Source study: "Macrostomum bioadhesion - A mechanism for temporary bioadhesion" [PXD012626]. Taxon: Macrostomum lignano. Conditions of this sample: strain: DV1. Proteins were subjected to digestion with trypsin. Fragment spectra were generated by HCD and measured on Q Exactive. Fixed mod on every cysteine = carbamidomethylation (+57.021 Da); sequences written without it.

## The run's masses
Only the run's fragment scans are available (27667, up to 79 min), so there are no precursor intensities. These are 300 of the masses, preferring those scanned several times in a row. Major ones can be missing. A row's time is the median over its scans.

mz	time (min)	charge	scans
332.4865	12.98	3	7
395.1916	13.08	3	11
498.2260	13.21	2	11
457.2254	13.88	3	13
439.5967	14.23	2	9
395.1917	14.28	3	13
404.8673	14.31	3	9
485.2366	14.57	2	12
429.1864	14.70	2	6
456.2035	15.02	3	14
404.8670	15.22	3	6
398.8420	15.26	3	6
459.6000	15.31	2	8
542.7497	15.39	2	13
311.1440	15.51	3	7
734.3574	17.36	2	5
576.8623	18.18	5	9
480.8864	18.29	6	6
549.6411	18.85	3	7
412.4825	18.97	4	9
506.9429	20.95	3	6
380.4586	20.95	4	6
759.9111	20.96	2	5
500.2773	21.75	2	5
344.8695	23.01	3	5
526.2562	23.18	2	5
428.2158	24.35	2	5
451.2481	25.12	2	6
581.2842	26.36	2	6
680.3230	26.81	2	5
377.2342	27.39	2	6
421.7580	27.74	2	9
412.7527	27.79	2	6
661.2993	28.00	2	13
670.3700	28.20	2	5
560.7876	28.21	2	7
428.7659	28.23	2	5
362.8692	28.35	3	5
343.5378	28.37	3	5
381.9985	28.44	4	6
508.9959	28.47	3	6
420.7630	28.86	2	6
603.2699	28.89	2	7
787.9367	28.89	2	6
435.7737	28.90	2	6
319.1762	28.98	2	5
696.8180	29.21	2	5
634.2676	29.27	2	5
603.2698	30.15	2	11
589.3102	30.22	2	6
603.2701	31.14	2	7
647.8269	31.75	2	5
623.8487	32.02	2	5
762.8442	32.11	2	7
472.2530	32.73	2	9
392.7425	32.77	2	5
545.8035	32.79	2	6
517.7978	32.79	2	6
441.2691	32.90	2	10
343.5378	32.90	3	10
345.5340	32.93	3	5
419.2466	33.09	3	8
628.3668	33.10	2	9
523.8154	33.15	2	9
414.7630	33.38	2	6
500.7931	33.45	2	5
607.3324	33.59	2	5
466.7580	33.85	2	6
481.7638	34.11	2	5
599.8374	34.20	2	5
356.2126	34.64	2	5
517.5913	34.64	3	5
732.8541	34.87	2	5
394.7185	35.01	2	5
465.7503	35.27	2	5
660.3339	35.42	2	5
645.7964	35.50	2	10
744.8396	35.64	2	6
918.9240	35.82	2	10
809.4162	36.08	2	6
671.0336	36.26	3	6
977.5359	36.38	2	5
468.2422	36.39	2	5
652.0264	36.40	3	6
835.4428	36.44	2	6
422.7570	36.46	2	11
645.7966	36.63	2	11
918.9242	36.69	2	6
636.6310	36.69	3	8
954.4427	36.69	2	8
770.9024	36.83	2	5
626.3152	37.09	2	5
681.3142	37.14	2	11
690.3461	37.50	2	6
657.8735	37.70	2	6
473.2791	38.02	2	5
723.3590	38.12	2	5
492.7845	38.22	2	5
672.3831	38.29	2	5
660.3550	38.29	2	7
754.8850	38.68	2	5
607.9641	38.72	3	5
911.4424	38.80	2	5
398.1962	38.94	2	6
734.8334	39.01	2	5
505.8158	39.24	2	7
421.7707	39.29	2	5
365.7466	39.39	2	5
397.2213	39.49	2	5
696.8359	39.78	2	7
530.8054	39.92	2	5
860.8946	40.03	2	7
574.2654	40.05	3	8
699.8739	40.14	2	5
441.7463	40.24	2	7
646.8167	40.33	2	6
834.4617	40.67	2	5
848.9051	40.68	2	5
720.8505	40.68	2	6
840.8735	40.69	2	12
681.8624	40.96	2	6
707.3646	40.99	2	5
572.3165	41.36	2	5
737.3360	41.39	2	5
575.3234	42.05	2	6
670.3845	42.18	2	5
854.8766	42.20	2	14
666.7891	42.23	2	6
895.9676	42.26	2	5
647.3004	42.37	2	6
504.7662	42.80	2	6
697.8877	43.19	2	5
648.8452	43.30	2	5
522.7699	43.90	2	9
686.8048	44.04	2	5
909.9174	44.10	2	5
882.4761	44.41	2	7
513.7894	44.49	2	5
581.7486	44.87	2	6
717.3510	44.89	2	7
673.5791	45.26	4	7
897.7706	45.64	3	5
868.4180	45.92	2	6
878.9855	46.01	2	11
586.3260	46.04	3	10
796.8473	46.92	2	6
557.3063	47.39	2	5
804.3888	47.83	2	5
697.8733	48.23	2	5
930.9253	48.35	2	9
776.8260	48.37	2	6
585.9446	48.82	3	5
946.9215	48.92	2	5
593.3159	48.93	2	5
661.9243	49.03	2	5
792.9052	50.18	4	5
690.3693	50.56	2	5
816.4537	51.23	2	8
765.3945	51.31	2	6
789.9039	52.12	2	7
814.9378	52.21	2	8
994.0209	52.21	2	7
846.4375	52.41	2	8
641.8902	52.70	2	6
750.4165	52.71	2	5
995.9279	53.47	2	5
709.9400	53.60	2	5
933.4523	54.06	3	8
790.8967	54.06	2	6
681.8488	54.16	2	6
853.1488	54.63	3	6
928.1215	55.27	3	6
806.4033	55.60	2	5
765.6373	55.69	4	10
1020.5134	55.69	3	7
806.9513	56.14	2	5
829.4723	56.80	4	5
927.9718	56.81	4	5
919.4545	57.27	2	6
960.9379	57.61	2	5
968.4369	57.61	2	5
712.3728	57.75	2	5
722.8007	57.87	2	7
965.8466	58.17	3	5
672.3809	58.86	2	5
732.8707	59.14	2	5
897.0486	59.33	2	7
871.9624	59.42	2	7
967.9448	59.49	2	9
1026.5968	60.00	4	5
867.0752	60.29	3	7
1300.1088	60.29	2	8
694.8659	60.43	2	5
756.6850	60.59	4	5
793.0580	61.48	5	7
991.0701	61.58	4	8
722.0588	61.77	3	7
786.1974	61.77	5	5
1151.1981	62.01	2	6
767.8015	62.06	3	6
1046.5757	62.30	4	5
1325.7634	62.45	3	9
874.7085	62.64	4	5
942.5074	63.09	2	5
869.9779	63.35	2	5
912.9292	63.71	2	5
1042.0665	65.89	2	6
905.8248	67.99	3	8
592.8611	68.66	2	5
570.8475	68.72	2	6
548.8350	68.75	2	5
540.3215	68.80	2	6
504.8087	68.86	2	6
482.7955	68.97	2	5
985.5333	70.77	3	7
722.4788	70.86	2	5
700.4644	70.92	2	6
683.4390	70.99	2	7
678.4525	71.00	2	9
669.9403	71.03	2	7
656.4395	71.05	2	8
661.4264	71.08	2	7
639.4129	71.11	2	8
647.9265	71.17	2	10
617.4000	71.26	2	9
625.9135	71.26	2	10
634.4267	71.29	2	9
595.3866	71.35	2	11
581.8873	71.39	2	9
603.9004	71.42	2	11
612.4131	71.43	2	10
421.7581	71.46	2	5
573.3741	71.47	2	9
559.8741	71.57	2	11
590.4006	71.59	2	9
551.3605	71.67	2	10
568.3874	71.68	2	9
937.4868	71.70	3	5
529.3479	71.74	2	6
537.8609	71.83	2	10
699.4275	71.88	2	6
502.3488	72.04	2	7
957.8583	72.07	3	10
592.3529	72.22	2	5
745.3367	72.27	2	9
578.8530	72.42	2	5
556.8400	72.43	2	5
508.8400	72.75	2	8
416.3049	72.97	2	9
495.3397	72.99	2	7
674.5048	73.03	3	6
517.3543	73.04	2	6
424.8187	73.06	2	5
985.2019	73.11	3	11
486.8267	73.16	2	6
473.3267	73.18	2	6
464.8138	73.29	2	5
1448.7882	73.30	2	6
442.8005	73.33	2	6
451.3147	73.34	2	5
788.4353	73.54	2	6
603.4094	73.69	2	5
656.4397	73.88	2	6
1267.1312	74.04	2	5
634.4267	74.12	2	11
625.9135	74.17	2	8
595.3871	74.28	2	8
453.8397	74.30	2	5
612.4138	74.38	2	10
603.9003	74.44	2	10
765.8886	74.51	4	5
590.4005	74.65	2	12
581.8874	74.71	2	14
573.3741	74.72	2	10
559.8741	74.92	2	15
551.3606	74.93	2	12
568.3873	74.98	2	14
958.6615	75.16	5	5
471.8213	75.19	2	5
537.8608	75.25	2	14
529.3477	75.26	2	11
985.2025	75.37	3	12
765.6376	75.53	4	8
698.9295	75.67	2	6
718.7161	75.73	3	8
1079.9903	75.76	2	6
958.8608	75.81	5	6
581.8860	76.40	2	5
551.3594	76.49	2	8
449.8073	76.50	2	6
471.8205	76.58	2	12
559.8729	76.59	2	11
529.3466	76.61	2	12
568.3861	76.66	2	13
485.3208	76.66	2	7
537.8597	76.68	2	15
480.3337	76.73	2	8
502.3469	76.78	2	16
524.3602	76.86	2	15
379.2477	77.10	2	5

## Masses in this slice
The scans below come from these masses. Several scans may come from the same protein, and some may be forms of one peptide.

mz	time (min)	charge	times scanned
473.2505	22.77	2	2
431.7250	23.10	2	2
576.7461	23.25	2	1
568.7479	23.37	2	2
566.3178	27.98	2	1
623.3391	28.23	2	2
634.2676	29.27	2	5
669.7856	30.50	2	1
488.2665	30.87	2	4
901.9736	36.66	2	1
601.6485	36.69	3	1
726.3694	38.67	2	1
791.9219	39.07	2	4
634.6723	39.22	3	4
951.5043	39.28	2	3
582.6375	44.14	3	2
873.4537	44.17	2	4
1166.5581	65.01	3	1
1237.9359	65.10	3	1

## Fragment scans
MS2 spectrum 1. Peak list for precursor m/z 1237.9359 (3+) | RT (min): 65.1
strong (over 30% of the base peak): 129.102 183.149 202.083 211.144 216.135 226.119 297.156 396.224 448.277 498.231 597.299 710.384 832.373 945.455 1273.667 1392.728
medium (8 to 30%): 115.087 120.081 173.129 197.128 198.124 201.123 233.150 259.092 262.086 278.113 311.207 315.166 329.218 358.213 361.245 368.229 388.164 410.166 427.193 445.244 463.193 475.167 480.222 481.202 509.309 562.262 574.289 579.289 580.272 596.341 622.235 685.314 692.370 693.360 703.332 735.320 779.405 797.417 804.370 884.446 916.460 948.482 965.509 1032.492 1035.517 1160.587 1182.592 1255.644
Plausible peptides:
1. SNPQAVLSSVMETCLNSLDSSVPIFSEEEISKIT: 0.90
Protein: VWFD domain-containing protein (A0A1I8JE62)
Peak labels:
120.081  imm. F
202.083  b2
233.150  y2
297.156  int. PQA
311.207  int. ISK-18
315.166  int. LNS
329.218  int. ISK
358.213  int. PIF
361.245  y3
388.164  int. CLN
396.224  int. PQAV
410.166  b4-17
427.193  b4
445.244  int. PIFS
448.277  y4
475.167  int. SEEE
480.222  b5-18
481.202  b5-17
498.231  b5
509.309  int. PQAVL
574.289  int. PIFSE
579.289  b6-18
580.272  b6-17
596.341  int. PQAVLS
597.299  b6
692.370  b7-18
693.360  b7-17
703.332  int. PIFSEE
710.384  b7
779.405  b8-18
797.417  b8
884.446  b9
948.482  y8
965.509  b10-18
1035.517  y9
1182.592  y10
1392.728  y12

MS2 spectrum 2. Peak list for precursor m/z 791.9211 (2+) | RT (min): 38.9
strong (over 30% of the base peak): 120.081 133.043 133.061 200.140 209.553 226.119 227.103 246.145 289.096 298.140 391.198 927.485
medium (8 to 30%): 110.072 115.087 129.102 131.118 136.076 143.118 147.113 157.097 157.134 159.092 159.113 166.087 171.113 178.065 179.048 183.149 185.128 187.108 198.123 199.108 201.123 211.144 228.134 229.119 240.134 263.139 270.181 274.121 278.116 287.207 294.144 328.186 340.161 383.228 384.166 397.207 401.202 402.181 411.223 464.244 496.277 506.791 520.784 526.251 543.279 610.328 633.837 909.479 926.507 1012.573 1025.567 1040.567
Plausible peptides:
1. VGLCQVNRLPEALN: 0.99
Protein: VWFD domain-containing protein (A0A1I8JE62)
Peak labels:
129.102  a2
133.043  imm. C(cam)
133.061  y1
157.097  b2
228.134  y2-18
229.119  y2-17
246.145  y2
270.181  b3
298.140  int. PEA
402.181  int. LCQ
411.223  int. LPEA
464.244  b8^2+
520.784  b9^2+
526.251  y5-17
543.279  y5
633.837  b11^2+
909.479  b8-18
926.507  y8
927.485  b8
1012.573  a9
1025.567  y9
1040.567  b9

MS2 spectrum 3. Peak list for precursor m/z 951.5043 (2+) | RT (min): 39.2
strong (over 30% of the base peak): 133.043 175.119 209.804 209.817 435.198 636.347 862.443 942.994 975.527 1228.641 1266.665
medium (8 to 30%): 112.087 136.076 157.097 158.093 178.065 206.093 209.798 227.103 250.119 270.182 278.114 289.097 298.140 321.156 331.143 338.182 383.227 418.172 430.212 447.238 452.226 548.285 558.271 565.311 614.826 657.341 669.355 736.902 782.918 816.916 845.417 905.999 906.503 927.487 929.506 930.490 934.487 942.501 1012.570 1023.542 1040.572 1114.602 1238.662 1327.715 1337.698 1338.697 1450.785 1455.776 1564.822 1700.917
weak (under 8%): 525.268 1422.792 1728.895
Against scan 2, the neutral mass is about 319.17 Da heavier. Shared peaks include scan 2's b2, b3, b8 and b9. Moved by the same mass: that scan's y1 to 452.226 (y3 here), y2 to 565.311 (y4 here), y5 to 862.443 (y7 here).
Plausible peptides:
1. VGLCQVNRLPEALNYR: 0.99
Protein: VWFD domain-containing protein (A0A1I8JE62)
Peak labels:
112.087  imm. R-17
133.043  imm. C(cam)
136.076  imm. Y
157.097  b2
158.093  y1-17
175.119  y1
227.103  int. PE
250.119  int. NY-28
270.182  b3
278.114  int. NY
289.097  int. CQ
298.140  int. PEA
321.156  y2-17
331.143  int. GLC
338.182  y2
430.212  b4
435.198  y3-17
452.226  y3
525.268  int. PEALN
548.285  y4-17
558.271  b5
565.311  y4
614.826  y10-17^2+
636.347  y5
657.341  b6
669.355  b12^2+
736.902  y12^2+
782.918  b14^2+
816.916  y13^2+
845.417  y7-17
862.443  y7
927.487  b8
942.501  p-18^2+
942.994  p-17^2+
975.527  y8
1012.570  a9
1023.542  b9-17
1040.572  b9
1114.602  y9-17
1228.641  y10-17
1238.662  a11
1266.665  b11
1327.715  y11-17
1337.698  b12
1338.697  b12 isotope
1422.792  a13
1450.785  b13
1455.776  y12-17
1564.822  b14
1728.895  y14-17

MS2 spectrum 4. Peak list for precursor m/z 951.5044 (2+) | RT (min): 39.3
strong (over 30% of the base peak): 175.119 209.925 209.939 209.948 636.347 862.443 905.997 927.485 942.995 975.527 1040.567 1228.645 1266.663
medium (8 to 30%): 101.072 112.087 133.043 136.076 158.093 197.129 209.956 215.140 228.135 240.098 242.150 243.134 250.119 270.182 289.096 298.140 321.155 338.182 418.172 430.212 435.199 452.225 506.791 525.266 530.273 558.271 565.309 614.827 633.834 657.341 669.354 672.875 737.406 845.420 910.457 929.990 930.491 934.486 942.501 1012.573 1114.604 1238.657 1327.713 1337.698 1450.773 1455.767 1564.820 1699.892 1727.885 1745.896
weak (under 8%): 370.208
The same precursor as scan 3 and at about the same time. Recurring here: that scan's b14, y1, y2, y3, y4, y5, y7 and y8.
Plausible peptides:
1. VGLCQVNRLPEALNYR: 0.99
Protein: VWFD domain-containing protein (A0A1I8JE62)
Peak labels:
101.072  imm. Q
112.087  imm. R-17
133.043  imm. C(cam)
136.076  imm. Y
158.093  y1-17
175.119  y1
228.135  int. QV
270.182  b3
289.096  int. CQ
298.140  int. PEA
321.155  y2-17
338.182  y2
430.212  b4
435.199  y3-17
452.225  y3
525.266  int. PEALN
530.273  a5
558.271  b5
565.309  y4
614.827  y10-17^2+
633.834  b11^2+
636.347  y5
657.341  b6
669.354  b12^2+
672.875  y11^2+
845.420  y7-17
862.443  y7
910.457  b8-17
927.485  b8
942.501  p-18^2+
942.995  p-17^2+
975.527  y8
1012.573  a9
1040.567  b9
1114.604  y9-17
1228.645  y10-17
1266.663  b11
1327.713  y11-17
1337.698  b12
1450.773  b13
1455.767  y12-17
1564.820  b14
1699.892  a15
1727.885  b15

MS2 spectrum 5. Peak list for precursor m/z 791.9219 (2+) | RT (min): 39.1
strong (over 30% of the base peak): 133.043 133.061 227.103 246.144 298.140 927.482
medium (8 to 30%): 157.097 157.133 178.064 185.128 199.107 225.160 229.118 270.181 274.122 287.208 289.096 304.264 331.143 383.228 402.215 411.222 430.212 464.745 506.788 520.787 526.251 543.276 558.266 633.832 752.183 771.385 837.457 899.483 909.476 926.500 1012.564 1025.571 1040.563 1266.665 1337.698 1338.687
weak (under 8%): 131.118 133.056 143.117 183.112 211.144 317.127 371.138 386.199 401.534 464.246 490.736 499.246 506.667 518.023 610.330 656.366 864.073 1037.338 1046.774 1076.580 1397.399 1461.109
The same precursor as scan 2 and at about the same time. The peaks in common include scan 2's b9, b9^2+, b11^2+, y1, y2, y5, y8 and y9.
Plausible peptides:
1. VGLCQVNRLPEALN: 0.99
Protein: VWFD domain-containing protein (A0A1I8JE62)
Peak labels:
133.043  imm. C(cam)
133.061  y1
157.097  b2
157.133  int. AL-28
185.128  int. AL
199.107  int. PE-28
211.144  int. LP
227.103  int. PE
229.118  y2-17
246.144  y2
270.181  b3
274.122  int. LC
289.096  int. CQ
298.140  int. PEA
331.143  int. GLC
402.215  a4
411.222  int. LPEA
430.212  b4
464.246  b8^2+
520.787  b9^2+
526.251  y5-17
543.276  y5
558.266  b5
633.832  b11^2+
656.366  y6
771.385  b7
899.483  a8
909.476  b8-18
926.500  y8
927.482  b8
1012.564  a9
1025.571  y9
1040.563  b9
1266.665  b11
1337.698  b12

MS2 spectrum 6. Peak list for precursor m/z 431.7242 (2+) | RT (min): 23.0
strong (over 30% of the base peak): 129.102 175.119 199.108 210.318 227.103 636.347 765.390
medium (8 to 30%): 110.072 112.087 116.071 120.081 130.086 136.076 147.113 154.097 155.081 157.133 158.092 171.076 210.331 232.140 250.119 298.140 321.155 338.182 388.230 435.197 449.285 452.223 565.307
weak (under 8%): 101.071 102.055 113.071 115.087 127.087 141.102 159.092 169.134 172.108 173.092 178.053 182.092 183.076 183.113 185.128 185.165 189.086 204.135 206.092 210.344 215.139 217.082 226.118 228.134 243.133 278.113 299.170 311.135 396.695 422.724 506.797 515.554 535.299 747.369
Compared with scan 3, the neutral mass is about 1039.56 Da lighter. Recurring here: that scan's y1, y2, y3, y4 and y5. Moved by the same mass: that scan's b11 to 227.103 (b2 here), b12 to 298.140 (b3 here).
Plausible peptides:
1. PEALNYR: 0.99
Protein: VWFD domain-containing protein (A0A1I8JE62)
Peak labels:
102.055  imm. E
112.087  imm. R-17
136.076  imm. Y
157.133  int. AL-28
158.092  y1-17
175.119  y1
185.128  int. AL
199.108  a2
227.103  b2
228.134  int. LN
250.119  int. NY-28
278.113  int. NY
298.140  b3
299.170  int. ALN
321.155  y2-17
338.182  y2
422.724  p-18^2+
435.197  y3-17
452.223  y3
565.307  y4
636.347  y5
765.390  y6

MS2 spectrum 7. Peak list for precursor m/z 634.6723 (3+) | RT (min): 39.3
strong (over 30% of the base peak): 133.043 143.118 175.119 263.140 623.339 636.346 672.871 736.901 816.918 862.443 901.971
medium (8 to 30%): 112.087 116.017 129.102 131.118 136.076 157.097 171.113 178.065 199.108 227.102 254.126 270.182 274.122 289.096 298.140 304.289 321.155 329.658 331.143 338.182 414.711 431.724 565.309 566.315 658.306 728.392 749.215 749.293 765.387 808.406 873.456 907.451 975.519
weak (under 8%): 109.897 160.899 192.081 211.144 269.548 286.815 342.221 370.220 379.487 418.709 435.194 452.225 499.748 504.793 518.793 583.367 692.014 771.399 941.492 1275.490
The same neutral mass as scan 4, in a different charge state and at about the same time. The peaks in common include scan 4's y1, y2, y3, y4, y5, y7, y8 and y11^2+.
Plausible peptides:
1. VGLCQVNRLPEALNYR: 0.99
Protein: VWFD domain-containing protein (A0A1I8JE62)
Peak labels:
112.087  imm. R-17
129.102  a2
133.043  imm. C(cam)
136.076  imm. Y
143.118  int. GL-28
157.097  b2
171.113  int. GL
175.119  y1
199.108  int. PE-28
211.144  int. LP
227.102  int. PE
270.182  b3
274.122  int. LC
289.096  int. CQ
298.140  int. PEA
321.155  y2-17
331.143  int. GLC
338.182  y2
370.220  int. VNR
431.724  y7^2+
435.194  y3-17
452.225  y3
565.309  y4
566.315  y9^2+
623.339  y10^2+
636.346  y5
672.871  y11^2+
728.392  y12-17^2+
736.901  y12^2+
765.387  y6
808.406  y13-17^2+
816.918  y13^2+
862.443  y7
873.456  y14^2+
901.971  y15^2+
975.519  y8

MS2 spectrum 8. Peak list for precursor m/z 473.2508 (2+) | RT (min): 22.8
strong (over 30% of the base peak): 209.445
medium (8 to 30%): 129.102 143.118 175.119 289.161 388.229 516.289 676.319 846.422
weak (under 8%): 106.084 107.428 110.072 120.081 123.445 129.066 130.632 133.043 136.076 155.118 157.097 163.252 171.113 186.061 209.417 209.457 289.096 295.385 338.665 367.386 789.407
Compared with scan 2, this peptide measures about 637.34 Da lighter. Recurring here: scan 2's b2. Shifted by that mass: scan 2's y8 to 289.161 (y2 here), y9 to 388.229 (y3 here).
Plausible peptides:
1. VGLCQVNR: 0.99
Protein: VWFD domain-containing protein (A0A1I8JE62)
Peak labels:
129.102  a2
133.043  imm. C(cam)
157.097  b2
175.119  y1
289.161  y2
338.665  y5^2+
388.229  y3
516.289  y4
676.319  y5
789.407  y6
846.422  y7

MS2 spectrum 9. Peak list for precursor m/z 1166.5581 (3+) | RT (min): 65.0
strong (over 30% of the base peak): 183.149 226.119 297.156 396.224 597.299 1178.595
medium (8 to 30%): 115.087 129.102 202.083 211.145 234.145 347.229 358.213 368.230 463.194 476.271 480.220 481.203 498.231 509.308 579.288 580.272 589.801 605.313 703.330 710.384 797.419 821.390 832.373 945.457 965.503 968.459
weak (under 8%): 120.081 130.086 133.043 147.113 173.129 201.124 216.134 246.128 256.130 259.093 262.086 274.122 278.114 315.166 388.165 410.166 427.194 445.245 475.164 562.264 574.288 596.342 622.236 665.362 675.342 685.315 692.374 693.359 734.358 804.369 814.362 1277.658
Relative to scan 1, this peptide measures about 214.13 Da lighter. Shared peaks include scan 1's b2, b4, b5, b6, b7 and b8. Shifted by that mass: scan 1's y3 to 147.113 (y1 here), y4 to 234.145 (y2 here), y8 to 734.358 (y6 here), y9 to 821.390 (y7 here), y10 to 968.459 (y8 here).
Plausible peptides:
1. SNPQAVLSSVMETCLNSLDSSVPIFSEEEISK: 0.99
Protein: VWFD domain-containing protein (A0A1I8JE62)
Peak labels:
120.081  imm. F
129.102  y1-18
130.086  y1-17
133.043  imm. C(cam)
147.113  y1
173.129  int. LS-28
183.149  int. PI-28
201.124  int. LS
202.083  b2
211.145  int. PI
216.134  y2-18
226.119  int. PQ
234.145  y2
246.128  int. CL-28
259.093  int. EE
262.086  int. TC
274.122  int. CL
297.156  int. PQA
315.166  int. LNS
347.229  y3
358.213  int. PIF
388.165  int. CLN
396.224  int. PQAV
410.166  b4-17
427.194  b4
445.245  int. PIFS
475.164  int. SEEE
476.271  y4
480.220  b5-18
481.203  b5-17
498.231  b5
509.308  int. PQAVL
574.288  int. PIFSE
579.288  b6-18
580.272  b6-17
589.801  y10^2+
596.342  int. PQAVLS
597.299  b6
605.313  y5
692.374  b7-18
693.359  b7-17
703.330  int. PIFSEE
710.384  b7
734.358  y6
797.419  b8
804.369  y7-17
821.390  y7
965.503  b10-18
968.459  y8
1178.595  y10
1277.658  y11

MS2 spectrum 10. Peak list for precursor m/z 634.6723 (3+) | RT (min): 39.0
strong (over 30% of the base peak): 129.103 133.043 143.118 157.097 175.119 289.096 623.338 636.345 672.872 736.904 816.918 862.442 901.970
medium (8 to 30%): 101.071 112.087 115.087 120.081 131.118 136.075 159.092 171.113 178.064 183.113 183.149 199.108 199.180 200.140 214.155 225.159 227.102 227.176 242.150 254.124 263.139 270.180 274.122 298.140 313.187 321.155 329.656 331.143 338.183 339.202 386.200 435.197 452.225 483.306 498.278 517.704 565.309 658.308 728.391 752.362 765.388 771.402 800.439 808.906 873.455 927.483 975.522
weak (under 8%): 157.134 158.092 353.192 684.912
Same precursor as scan 7 and at about the same time. Shared peaks include that scan's y7, y8, y10^2+, y11^2+, y12^2+, y13^2+, y14^2+ and y15^2+.
Plausible peptides:
1. VGLCQVNRLPEALNYR: 0.99
Protein: VWFD domain-containing protein (A0A1I8JE62)
Peak labels:
101.071  imm. Q
112.087  imm. R-17
129.103  a2
133.043  imm. C(cam)
136.075  imm. Y
143.118  int. GL-28
157.097  b2
158.092  y1-17
171.113  int. GL
175.119  y1
199.108  int. PE-28
227.102  int. PE
270.180  b3
274.122  int. LC
289.096  int. CQ
298.140  int. PEA
321.155  y2-17
331.143  int. GLC
338.183  y2
435.197  y3-17
452.225  y3
483.306  int. VNRL
498.278  int. QVNR
565.309  y4
623.338  y10^2+
636.345  y5
672.872  y11^2+
728.391  y12-17^2+
736.904  y12^2+
765.388  y6
816.918  y13^2+
862.442  y7
873.455  y14^2+
901.970  y15^2+
927.483  b8
975.522  y8

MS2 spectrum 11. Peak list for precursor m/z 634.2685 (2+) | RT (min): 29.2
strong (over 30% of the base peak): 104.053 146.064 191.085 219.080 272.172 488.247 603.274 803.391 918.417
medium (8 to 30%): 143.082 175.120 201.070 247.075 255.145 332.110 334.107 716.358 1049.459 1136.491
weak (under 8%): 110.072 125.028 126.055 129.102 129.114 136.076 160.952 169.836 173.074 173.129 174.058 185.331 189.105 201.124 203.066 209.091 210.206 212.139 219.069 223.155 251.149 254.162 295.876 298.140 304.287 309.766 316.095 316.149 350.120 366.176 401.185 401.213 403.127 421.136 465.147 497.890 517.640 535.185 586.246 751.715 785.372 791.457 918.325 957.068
Plausible peptides:
1. MSMDSIDSEPR: 0.99
Protein: VWFD domain-containing protein (A0A1I8JE62)
Peak labels:
104.053  imm. M
129.114  imm. R
173.129  int. SI-28
175.120  y1
191.085  a2
201.070  b2-18
201.124  int. SI
203.066  int. DS
219.080  b2
247.075  int. MD
254.162  y2-18
255.145  y2-17
272.172  y2
298.140  int. DSI-18
316.095  int. SMD-18
316.149  int. DSI
332.110  b3-18
334.107  int. SMD
350.120  b3
401.213  y3
421.136  int. SMDS
465.147  b4
488.247  y4
586.246  y5-17
603.274  y5
716.358  y6
803.391  y7
918.417  y8
1049.459  y9
1136.491  y10

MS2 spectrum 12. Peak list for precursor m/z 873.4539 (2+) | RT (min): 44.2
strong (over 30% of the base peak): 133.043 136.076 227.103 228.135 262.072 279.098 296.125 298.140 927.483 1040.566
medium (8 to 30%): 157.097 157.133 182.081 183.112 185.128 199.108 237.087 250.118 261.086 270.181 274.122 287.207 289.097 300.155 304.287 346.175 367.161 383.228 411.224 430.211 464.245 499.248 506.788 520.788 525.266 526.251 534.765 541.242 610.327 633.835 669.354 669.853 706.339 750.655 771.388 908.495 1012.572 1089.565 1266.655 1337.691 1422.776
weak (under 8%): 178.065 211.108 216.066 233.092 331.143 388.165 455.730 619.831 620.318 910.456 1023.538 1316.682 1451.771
Compared with scan 3, the neutral mass is about 156.10 Da lighter. The peaks in common include that scan's b2, b3, b4, b8, b9, b11, b12 and b12^2+. Shifted by that mass: that scan's y2 to 182.081 (y1 here), y3 to 296.125 (y2 here), y7 to 706.339 (y6 here).
Plausible peptides:
1. VGLCQVNRLPEALNY: 0.99
Protein: VWFD domain-containing protein (A0A1I8JE62)
Peak labels:
133.043  imm. C(cam)
136.076  imm. Y
157.097  b2
157.133  int. AL-28
182.081  y1
185.128  int. AL
199.108  int. PE-28
227.103  int. PE
228.135  int. QV
270.181  b3
274.122  int. LC
279.098  y2-17
289.097  int. CQ
296.125  y2
298.140  int. PEA
331.143  int. GLC
388.165  int. CQV
411.224  int. LPEA
430.211  b4
455.730  b8-17^2+
464.245  b8^2+
520.788  b9^2+
525.266  int. PEALN
541.242  b5-17
633.835  b11^2+
669.354  b12^2+
669.853  b12^2+ isotope
706.339  y6
771.388  b7
910.456  b8-17
927.483  b8
1012.572  a9
1023.538  b9-17
1040.566  b9
1089.565  y9
1266.655  b11
1316.682  y11
1337.691  b12

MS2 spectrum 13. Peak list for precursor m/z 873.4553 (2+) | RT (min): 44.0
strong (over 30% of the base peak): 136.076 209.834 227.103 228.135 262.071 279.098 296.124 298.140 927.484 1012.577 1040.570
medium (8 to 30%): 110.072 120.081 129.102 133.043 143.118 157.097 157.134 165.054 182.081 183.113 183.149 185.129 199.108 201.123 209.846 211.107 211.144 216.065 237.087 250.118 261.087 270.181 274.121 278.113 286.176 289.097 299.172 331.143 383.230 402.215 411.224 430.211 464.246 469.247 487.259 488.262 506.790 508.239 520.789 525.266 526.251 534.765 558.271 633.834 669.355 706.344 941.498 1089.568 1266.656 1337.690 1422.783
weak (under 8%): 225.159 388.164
Same precursor as scan 12 and at about the same time. Recurring here: that scan's b11, b11^2+, b12, b12^2+, y1, y2, y6 and y9.
Plausible peptides:
1. VGLCQVNRLPEALNY: 0.99
Protein: VWFD domain-containing protein (A0A1I8JE62)
Peak labels:
129.102  a2
133.043  imm. C(cam)
136.076  imm. Y
157.097  b2
182.081  y1
270.181  b3
278.113  y2-18
279.098  y2-17
296.124  y2
298.140  int. PEA
299.172  int. ALN
331.143  int. GLC
388.164  int. CQV
402.215  a4
411.224  int. LPEA
430.211  b4
464.246  b8^2+
488.262  y8^2+
520.789  b9^2+
525.266  int. PEALN
558.271  b5
633.834  b11^2+
669.355  b12^2+
706.344  y6
927.484  b8
1012.577  a9
1040.570  b9
1089.568  y9
1266.656  b11
1337.690  b12

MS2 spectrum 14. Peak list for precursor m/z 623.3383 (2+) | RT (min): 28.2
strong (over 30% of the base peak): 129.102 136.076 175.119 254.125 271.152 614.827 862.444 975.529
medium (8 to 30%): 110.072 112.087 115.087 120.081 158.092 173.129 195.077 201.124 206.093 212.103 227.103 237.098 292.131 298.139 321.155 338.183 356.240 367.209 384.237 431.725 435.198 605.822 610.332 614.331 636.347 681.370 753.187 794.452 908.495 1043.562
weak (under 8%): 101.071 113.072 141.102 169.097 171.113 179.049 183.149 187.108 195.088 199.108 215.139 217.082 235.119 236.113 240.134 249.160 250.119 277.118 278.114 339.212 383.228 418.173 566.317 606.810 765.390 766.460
Compared with scan 6, the neutral mass is about 383.23 Da heavier. Recurring here: that scan's y1, y2, y5 and y6. Moved by the same mass: that scan's b2 to 610.332 (b5 here), b3 to 681.370 (b6 here).
Plausible peptides:
1. NRLPEALNYR: 0.99
Protein: VWFD domain-containing protein (A0A1I8JE62)
Peak labels:
112.087  imm. R-17
136.076  imm. Y
158.092  y1-17
175.119  y1
199.108  int. PE-28
227.103  int. PE
250.119  int. NY-28
254.125  b2-17
271.152  b2
278.114  int. NY
298.139  int. PEA
321.155  y2-17
338.183  y2
356.240  a3
367.209  b3-17
384.237  b3
431.725  y7^2+
435.198  y3-17
566.317  y9^2+
610.332  b5
614.331  p-18^2+
614.827  p-17^2+
636.347  y5
681.370  b6
765.390  y6
766.460  a7
794.452  b7
862.444  y7
908.495  b8
975.529  y8

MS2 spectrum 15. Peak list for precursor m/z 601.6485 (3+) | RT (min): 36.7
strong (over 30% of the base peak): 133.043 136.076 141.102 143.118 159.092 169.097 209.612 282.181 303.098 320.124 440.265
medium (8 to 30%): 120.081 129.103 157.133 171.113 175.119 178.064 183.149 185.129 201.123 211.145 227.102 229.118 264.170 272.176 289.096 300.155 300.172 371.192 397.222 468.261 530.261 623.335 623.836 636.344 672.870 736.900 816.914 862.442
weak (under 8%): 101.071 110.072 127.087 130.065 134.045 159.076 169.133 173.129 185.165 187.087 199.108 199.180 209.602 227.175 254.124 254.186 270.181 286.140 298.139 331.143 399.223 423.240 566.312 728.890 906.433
Against scan 3, this peptide measures about 99.07 Da lighter. Shared peaks include scan 3's y1, y5, y7, y12^2+ and y13^2+. Moved by the same mass: that scan's b3 to 171.113 (b2 here), b4 to 331.143 (b3 here).
Plausible peptides:
1. GLCQVNRLPEALNYR: 0.95
Protein: VWFD domain-containing protein (A0A1I8JE62)
Peak labels:
101.071  imm. Q
133.043  imm. C(cam)
134.045  imm. C(cam) isotope
136.076  imm. Y
143.118  a2
171.113  b2
175.119  y1
331.143  b3
566.312  y9^2+
623.335  y10^2+
623.836  y10^2+ isotope
636.344  y5
672.870  y11^2+
736.900  y12^2+
816.914  y13^2+
862.442  y7

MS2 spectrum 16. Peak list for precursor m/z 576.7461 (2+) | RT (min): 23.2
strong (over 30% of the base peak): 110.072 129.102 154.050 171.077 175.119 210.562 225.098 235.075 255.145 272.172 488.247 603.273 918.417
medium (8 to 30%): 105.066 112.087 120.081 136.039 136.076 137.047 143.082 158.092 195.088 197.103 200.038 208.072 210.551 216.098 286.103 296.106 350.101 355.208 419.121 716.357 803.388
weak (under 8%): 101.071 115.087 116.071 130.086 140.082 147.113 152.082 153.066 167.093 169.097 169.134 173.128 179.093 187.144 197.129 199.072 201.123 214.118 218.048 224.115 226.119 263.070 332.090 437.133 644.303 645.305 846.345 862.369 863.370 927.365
Compared with scan 11, this peptide measures about 115.04 Da lighter. The peaks in common include scan 11's y1, y2, y4, y5, y6, y7 and y8. Shifted by that mass: that scan's b3 to 235.075 (b2 here), b4 to 350.101 (b3 here).
Plausible peptides:
1. SM(+15.99)DSIDSEPR: 0.99
Protein: VWFD domain-containing protein (A0A1I8JE62)
Peak labels:
112.087  imm. R-17
158.092  y1-17
171.077  b2-64
175.119  y1
235.075  b2
255.145  y2-17
272.172  y2
286.103  b3-64
332.090  b3-18
350.101  b3
419.121  b4-18
437.133  b4
488.247  y4
603.273  y5
716.357  y6
803.388  y7
918.417  y8

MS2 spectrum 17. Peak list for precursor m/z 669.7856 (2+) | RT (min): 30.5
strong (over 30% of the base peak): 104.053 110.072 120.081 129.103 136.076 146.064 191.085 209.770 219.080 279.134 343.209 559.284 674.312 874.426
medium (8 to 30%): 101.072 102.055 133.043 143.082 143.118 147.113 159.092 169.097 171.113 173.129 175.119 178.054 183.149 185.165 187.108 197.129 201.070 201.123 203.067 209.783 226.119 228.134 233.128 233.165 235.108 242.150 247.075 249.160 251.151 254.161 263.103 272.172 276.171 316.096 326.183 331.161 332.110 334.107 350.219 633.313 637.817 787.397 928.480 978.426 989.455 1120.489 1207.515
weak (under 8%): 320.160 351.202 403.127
Compared with scan 11, this peptide measures about 71.03 Da heavier. The peaks in common include scan 11's b2. Moved by the same mass: that scan's y2 to 343.209 (y3 here), y4 to 559.284 (y5 here), y5 to 674.312 (y6 here), y6 to 787.397 (y7 here), y7 to 874.426 (y8 here).
Plausible peptides:
1. MSMDSIDSEPRA: 0.99
Protein: VWFD domain-containing protein (A0A1I8JE62)
Peak labels:
102.055  imm. E
104.053  imm. M
191.085  a2
201.070  b2-18
219.080  b2
316.096  int. SMD-18
326.183  y3-17
332.110  b3-18
334.107  int. SMD
343.209  y3
559.284  y5
674.312  y6
787.397  y7
874.426  y8
989.455  y9
1120.489  y10

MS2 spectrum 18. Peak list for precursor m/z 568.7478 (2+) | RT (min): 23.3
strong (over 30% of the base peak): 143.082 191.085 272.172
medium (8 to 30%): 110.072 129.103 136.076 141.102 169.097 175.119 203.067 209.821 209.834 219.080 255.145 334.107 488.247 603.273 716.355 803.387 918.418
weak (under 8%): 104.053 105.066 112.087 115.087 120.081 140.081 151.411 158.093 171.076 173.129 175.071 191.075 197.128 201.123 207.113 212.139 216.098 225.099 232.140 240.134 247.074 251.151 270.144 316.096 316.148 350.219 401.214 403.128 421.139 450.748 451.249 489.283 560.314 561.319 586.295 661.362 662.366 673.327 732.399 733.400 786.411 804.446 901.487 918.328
Compared with scan 16, the neutral mass is about 16.00 Da lighter. The peaks in common include scan 16's y1, y2, y4, y5, y6, y7 and y8. Shifted by that mass: scan 16's b2 to 219.080, b3 to 334.107, b4 to 421.139.
Plausible peptides:
1. SMDSIDSEPR: 0.99
Protein: VWFD domain-containing protein (A0A1I8JE62)
Peak labels:
104.053  imm. M
112.087  imm. R-17
158.093  y1-17
173.129  int. SI-28
175.071  int. DS-28
175.119  y1
191.085  a2
201.123  int. SI
203.067  int. DS
219.080  b2
247.074  int. MD
255.145  y2-17
272.172  y2
316.096  b3-18
316.148  int. DSI
334.107  b3
401.214  y3
403.128  b4-18
421.139  b4
488.247  y4
603.273  y5
716.355  y6
803.387  y7
918.418  y8

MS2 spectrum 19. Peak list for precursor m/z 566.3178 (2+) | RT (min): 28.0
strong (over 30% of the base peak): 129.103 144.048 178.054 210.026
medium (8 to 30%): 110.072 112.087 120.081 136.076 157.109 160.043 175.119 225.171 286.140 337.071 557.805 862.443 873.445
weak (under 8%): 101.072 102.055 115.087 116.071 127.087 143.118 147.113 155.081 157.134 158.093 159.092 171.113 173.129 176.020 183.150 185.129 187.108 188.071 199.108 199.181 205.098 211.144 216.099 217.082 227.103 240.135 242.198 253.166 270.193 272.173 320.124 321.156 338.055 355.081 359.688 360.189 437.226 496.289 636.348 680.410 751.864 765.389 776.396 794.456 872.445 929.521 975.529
Compared with scan 14, the neutral mass is about 114.04 Da lighter. The peaks in common include that scan's y1, y5, y6, y7 and y8. Moved by the same mass: scan 14's b3 to 270.193 (b2 here), b5 to 496.289 (b4 here), b7 to 680.410 (b6 here), b8 to 794.456 (b7 here).
Plausible peptides:
1. RLPEALNYR: 0.99
Protein: VWFD domain-containing protein (A0A1I8JE62)
Peak labels:
102.055  imm. E
112.087  imm. R-17
136.076  imm. Y
157.109  y1-18
158.093  y1-17
175.119  y1
240.135  b4-17^2+
242.198  a2
253.166  b2-17
270.193  b2
321.156  y2-17
496.289  b4
557.805  p-17^2+
636.348  y5
680.410  b6
765.389  y6
794.456  b7
862.443  y7
975.529  y8

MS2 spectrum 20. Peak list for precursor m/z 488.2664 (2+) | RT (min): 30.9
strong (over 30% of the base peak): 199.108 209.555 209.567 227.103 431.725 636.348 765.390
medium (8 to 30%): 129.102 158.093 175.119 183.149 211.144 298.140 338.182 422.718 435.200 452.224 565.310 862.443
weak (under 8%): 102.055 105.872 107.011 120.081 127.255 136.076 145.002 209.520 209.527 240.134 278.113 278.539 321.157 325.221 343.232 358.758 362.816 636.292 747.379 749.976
Against scan 6, this peptide measures about 113.08 Da heavier. Shared peaks include that scan's y1, y2, y3, y4, y5 and y6.
Plausible peptides:
1. LPEALNYR: 0.99
Protein: VWFD domain-containing protein (A0A1I8JE62)
Peak labels:
102.055  imm. E
136.076  imm. Y
158.093  y1-17
175.119  y1
183.149  a2
199.108  int. PE-28
211.144  b2
227.103  int. PE
278.113  int. NY
298.140  int. PEA
321.157  y2-17
338.182  y2
422.718  y7-18^2+
431.725  y7^2+
435.200  y3-17
452.224  y3
565.310  y4
636.348  y5
747.379  y6-18
765.390  y6
862.443  y7

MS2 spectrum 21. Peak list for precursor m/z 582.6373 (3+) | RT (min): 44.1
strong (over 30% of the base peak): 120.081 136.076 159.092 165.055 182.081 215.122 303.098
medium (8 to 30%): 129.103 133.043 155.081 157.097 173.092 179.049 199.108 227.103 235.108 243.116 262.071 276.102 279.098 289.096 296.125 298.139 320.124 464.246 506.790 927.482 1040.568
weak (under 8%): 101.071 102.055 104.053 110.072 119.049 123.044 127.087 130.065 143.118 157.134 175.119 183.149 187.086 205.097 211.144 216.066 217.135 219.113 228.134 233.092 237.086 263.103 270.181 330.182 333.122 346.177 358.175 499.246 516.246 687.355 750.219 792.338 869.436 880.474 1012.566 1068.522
The same neutral mass as scan 12, at another charge and at about the same time. The peaks in common include that scan's b2, b3, b8, b8^2+, b9, y1 and y2.
Plausible peptides:
1. VGLCQVNRLPEALNY: 0.90
Protein: VWFD domain-containing protein (A0A1I8JE62)
Peak labels:
101.071  imm. Q
102.055  imm. E
129.103  a2
133.043  imm. C(cam)
136.076  imm. Y
157.097  b2
182.081  y1
270.181  b3
279.098  y2-17
296.125  y2
298.139  int. PEA
464.246  b8^2+
927.482  b8
1012.566  a9
1040.568  b9

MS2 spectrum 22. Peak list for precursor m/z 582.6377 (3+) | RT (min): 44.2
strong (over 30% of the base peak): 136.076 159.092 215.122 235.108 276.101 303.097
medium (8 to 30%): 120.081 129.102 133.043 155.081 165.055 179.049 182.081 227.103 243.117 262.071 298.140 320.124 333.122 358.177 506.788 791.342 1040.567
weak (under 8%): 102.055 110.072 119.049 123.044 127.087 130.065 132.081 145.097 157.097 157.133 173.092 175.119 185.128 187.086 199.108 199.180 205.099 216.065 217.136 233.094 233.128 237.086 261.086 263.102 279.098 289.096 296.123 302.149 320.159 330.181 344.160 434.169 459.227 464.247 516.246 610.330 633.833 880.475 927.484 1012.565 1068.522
The same precursor as scan 21 and at about the same time. Recurring here: that scan's b2, b8, b8^2+, b9, y1 and y2.
Plausible peptides:
1. VGLCQVNRLPEALNY: 0.90
Protein: VWFD domain-containing protein (A0A1I8JE62)
Peak labels:
102.055  imm. E
129.102  a2
133.043  imm. C(cam)
136.076  imm. Y
157.097  b2
182.081  y1
279.098  y2-17
296.123  y2
464.247  b8^2+
633.833  b11^2+
927.484  b8
1040.567  b9

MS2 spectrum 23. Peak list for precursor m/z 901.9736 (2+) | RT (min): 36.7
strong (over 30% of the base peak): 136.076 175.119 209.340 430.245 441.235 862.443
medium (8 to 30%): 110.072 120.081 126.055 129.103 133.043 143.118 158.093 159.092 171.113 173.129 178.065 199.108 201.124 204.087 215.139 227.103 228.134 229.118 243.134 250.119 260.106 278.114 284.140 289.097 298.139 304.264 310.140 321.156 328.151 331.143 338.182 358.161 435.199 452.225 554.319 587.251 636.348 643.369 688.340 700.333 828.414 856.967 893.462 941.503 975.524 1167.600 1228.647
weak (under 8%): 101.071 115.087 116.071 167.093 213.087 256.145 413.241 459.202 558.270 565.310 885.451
Same neutral mass as scan 15, at another charge and at about the same time. Shared peaks include that scan's b2, b3, y1, y5 and y7.
Plausible peptides:
1. GLCQVNRLPEALNYR: 0.99
Protein: VWFD domain-containing protein (A0A1I8JE62)
Peak labels:
101.071  imm. Q
133.043  imm. C(cam)
136.076  imm. Y
143.118  a2
158.093  y1-17
171.113  b2
175.119  y1
298.139  int. PEA
321.156  y2-17
331.143  b3
338.182  y2
435.199  y3-17
452.225  y3
459.202  b4
558.270  b5
565.310  y4
636.348  y5
828.414  b7
862.443  y7
893.462  p-17^2+
941.503  b8
975.524  y8
1167.600  b10
1228.647  y10-17

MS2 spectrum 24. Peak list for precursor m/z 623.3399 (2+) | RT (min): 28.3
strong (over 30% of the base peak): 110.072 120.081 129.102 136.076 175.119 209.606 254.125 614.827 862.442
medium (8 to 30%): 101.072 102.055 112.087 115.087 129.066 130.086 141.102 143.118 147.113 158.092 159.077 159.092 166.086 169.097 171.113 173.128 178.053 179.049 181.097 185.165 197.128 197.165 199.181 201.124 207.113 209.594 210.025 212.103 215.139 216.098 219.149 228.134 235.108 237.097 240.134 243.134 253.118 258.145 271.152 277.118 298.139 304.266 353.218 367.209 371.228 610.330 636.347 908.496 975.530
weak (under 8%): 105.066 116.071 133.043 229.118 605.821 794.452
Same precursor as scan 14 and at about the same time. Shared peaks include that scan's b2, b5, b7, b8, y1, y5, y7 and y8.
Plausible peptides:
1. NRLPEALNYR: 0.99
Protein: VWFD domain-containing protein (A0A1I8JE62)
Peak labels:
102.055  imm. E
112.087  imm. R-17
136.076  imm. Y
158.092  y1-17
175.119  y1
254.125  b2-17
271.152  b2
298.139  int. PEA
367.209  b3-17
610.330  b5
614.827  p-17^2+
636.347  y5
794.452  b7
862.442  y7
908.496  b8
975.530  y8

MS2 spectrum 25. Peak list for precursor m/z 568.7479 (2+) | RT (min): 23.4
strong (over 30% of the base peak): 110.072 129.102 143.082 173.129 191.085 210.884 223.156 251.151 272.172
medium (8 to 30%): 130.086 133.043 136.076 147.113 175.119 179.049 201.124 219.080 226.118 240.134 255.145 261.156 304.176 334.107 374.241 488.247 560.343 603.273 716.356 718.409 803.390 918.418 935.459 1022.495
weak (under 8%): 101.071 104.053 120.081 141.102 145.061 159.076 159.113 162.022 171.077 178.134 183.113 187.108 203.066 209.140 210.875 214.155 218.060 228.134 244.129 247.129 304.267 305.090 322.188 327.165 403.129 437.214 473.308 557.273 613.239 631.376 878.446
The same precursor as scan 18 and at about the same time. Recurring here: that scan's b3, y1, y2, y4, y5, y6, y7 and y8.
Plausible peptides:
1. SMDSIDSEPR: 0.99
Protein: VWFD domain-containing protein (A0A1I8JE62)
Peak labels:
104.053  imm. M
175.119  y1
191.085  a2
219.080  b2
255.145  y2-17
272.172  y2
334.107  b3
403.129  b4-18
488.247  y4
603.273  y5
716.356  y6
803.390  y7
918.418  y8

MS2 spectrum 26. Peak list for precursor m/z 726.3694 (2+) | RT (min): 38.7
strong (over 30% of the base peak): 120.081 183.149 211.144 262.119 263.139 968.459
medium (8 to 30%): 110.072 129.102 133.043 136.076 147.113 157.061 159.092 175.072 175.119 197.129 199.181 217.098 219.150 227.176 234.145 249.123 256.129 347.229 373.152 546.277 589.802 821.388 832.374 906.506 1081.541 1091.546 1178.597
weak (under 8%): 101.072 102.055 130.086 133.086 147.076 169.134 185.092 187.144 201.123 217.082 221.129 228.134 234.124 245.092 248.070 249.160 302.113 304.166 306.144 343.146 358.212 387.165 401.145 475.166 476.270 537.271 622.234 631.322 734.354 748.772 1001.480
Compared with scan 9, the neutral mass is about 2045.93 Da lighter. The peaks in common include scan 9's y2, y3, y4, y6, y7, y8, y10 and y10^2+.
Plausible peptides:
1. SSVPIFSEEEISK: 0.99
Protein: VWFD domain-containing protein (A0A1I8JE62)
Peak labels:
102.055  imm. E
120.081  imm. F
129.102  y1-18
130.086  y1-17
147.076  a2
147.113  y1
157.061  b2-18
175.072  b2
234.145  y2
256.129  b3-18
347.229  y3
358.212  int. PIF
475.166  int. SEEE
476.270  y4
589.802  y10^2+
734.354  y6
821.388  y7
968.459  y8
1081.541  y9
1178.597  y10

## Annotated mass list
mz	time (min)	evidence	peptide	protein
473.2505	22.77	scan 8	VGLCQVNR	VWFD domain-containing protein (A0A1I8JE62)
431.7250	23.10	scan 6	PEALNYR	VWFD domain-containing protein (A0A1I8JE62)
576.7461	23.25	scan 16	SM(+15.99)DSIDSEPR	VWFD domain-containing protein (A0A1I8JE62)
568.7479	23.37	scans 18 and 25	SMDSIDSEPR	VWFD domain-containing protein (A0A1I8JE62)
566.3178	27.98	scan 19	RLPEALNYR	VWFD domain-containing protein (A0A1I8JE62)
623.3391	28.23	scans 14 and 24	NRLPEALNYR	VWFD domain-containing protein (A0A1I8JE62)
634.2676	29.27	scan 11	MSMDSIDSEPR	VWFD domain-containing protein (A0A1I8JE62)
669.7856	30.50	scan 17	MSMDSIDSEPRA	VWFD domain-containing protein (A0A1I8JE62)
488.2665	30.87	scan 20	LPEALNYR	VWFD domain-containing protein (A0A1I8JE62)
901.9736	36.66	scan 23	GLCQVNRLPEALNYR	VWFD domain-containing protein (A0A1I8JE62)
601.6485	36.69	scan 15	GLCQVNRLPEALNYR	VWFD domain-containing protein (A0A1I8JE62)
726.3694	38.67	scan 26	SSVPIFSEEEISK	VWFD domain-containing protein (A0A1I8JE62)
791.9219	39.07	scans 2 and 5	VGLCQVNRLPEALN	VWFD domain-containing protein (A0A1I8JE62)
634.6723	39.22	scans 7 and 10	VGLCQVNRLPEALNYR	VWFD domain-containing protein (A0A1I8JE62)
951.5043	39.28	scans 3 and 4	VGLCQVNRLPEALNYR	VWFD domain-containing protein (A0A1I8JE62)
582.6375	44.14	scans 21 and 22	VGLCQVNRLPEALNY	VWFD domain-containing protein (A0A1I8JE62)
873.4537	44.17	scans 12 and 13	VGLCQVNRLPEALNY	VWFD domain-containing protein (A0A1I8JE62)
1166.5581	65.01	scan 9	SNPQAVLSSVMETCLNSLDSSVPIFSEEEISK	VWFD domain-containing protein (A0A1I8JE62)
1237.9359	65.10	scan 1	SNPQAVLSSVMETCLNSLDSSVPIFSEEEISKIT	VWFD domain-containing protein (A0A1I8JE62)

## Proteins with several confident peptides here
- Scans 1, 2, 3, 4, 5, 6, 7, 8, 9, 10, 11, 12, 13, 14, 15, 16, 17, 18, 19, 20, 21, 22, 23, 24, 25 and 26: 15 peptides of VWFD domain-containing protein (A0A1I8JE62). These scans cover residues 2015-2064 and 2066-2077 of its 2081 residues.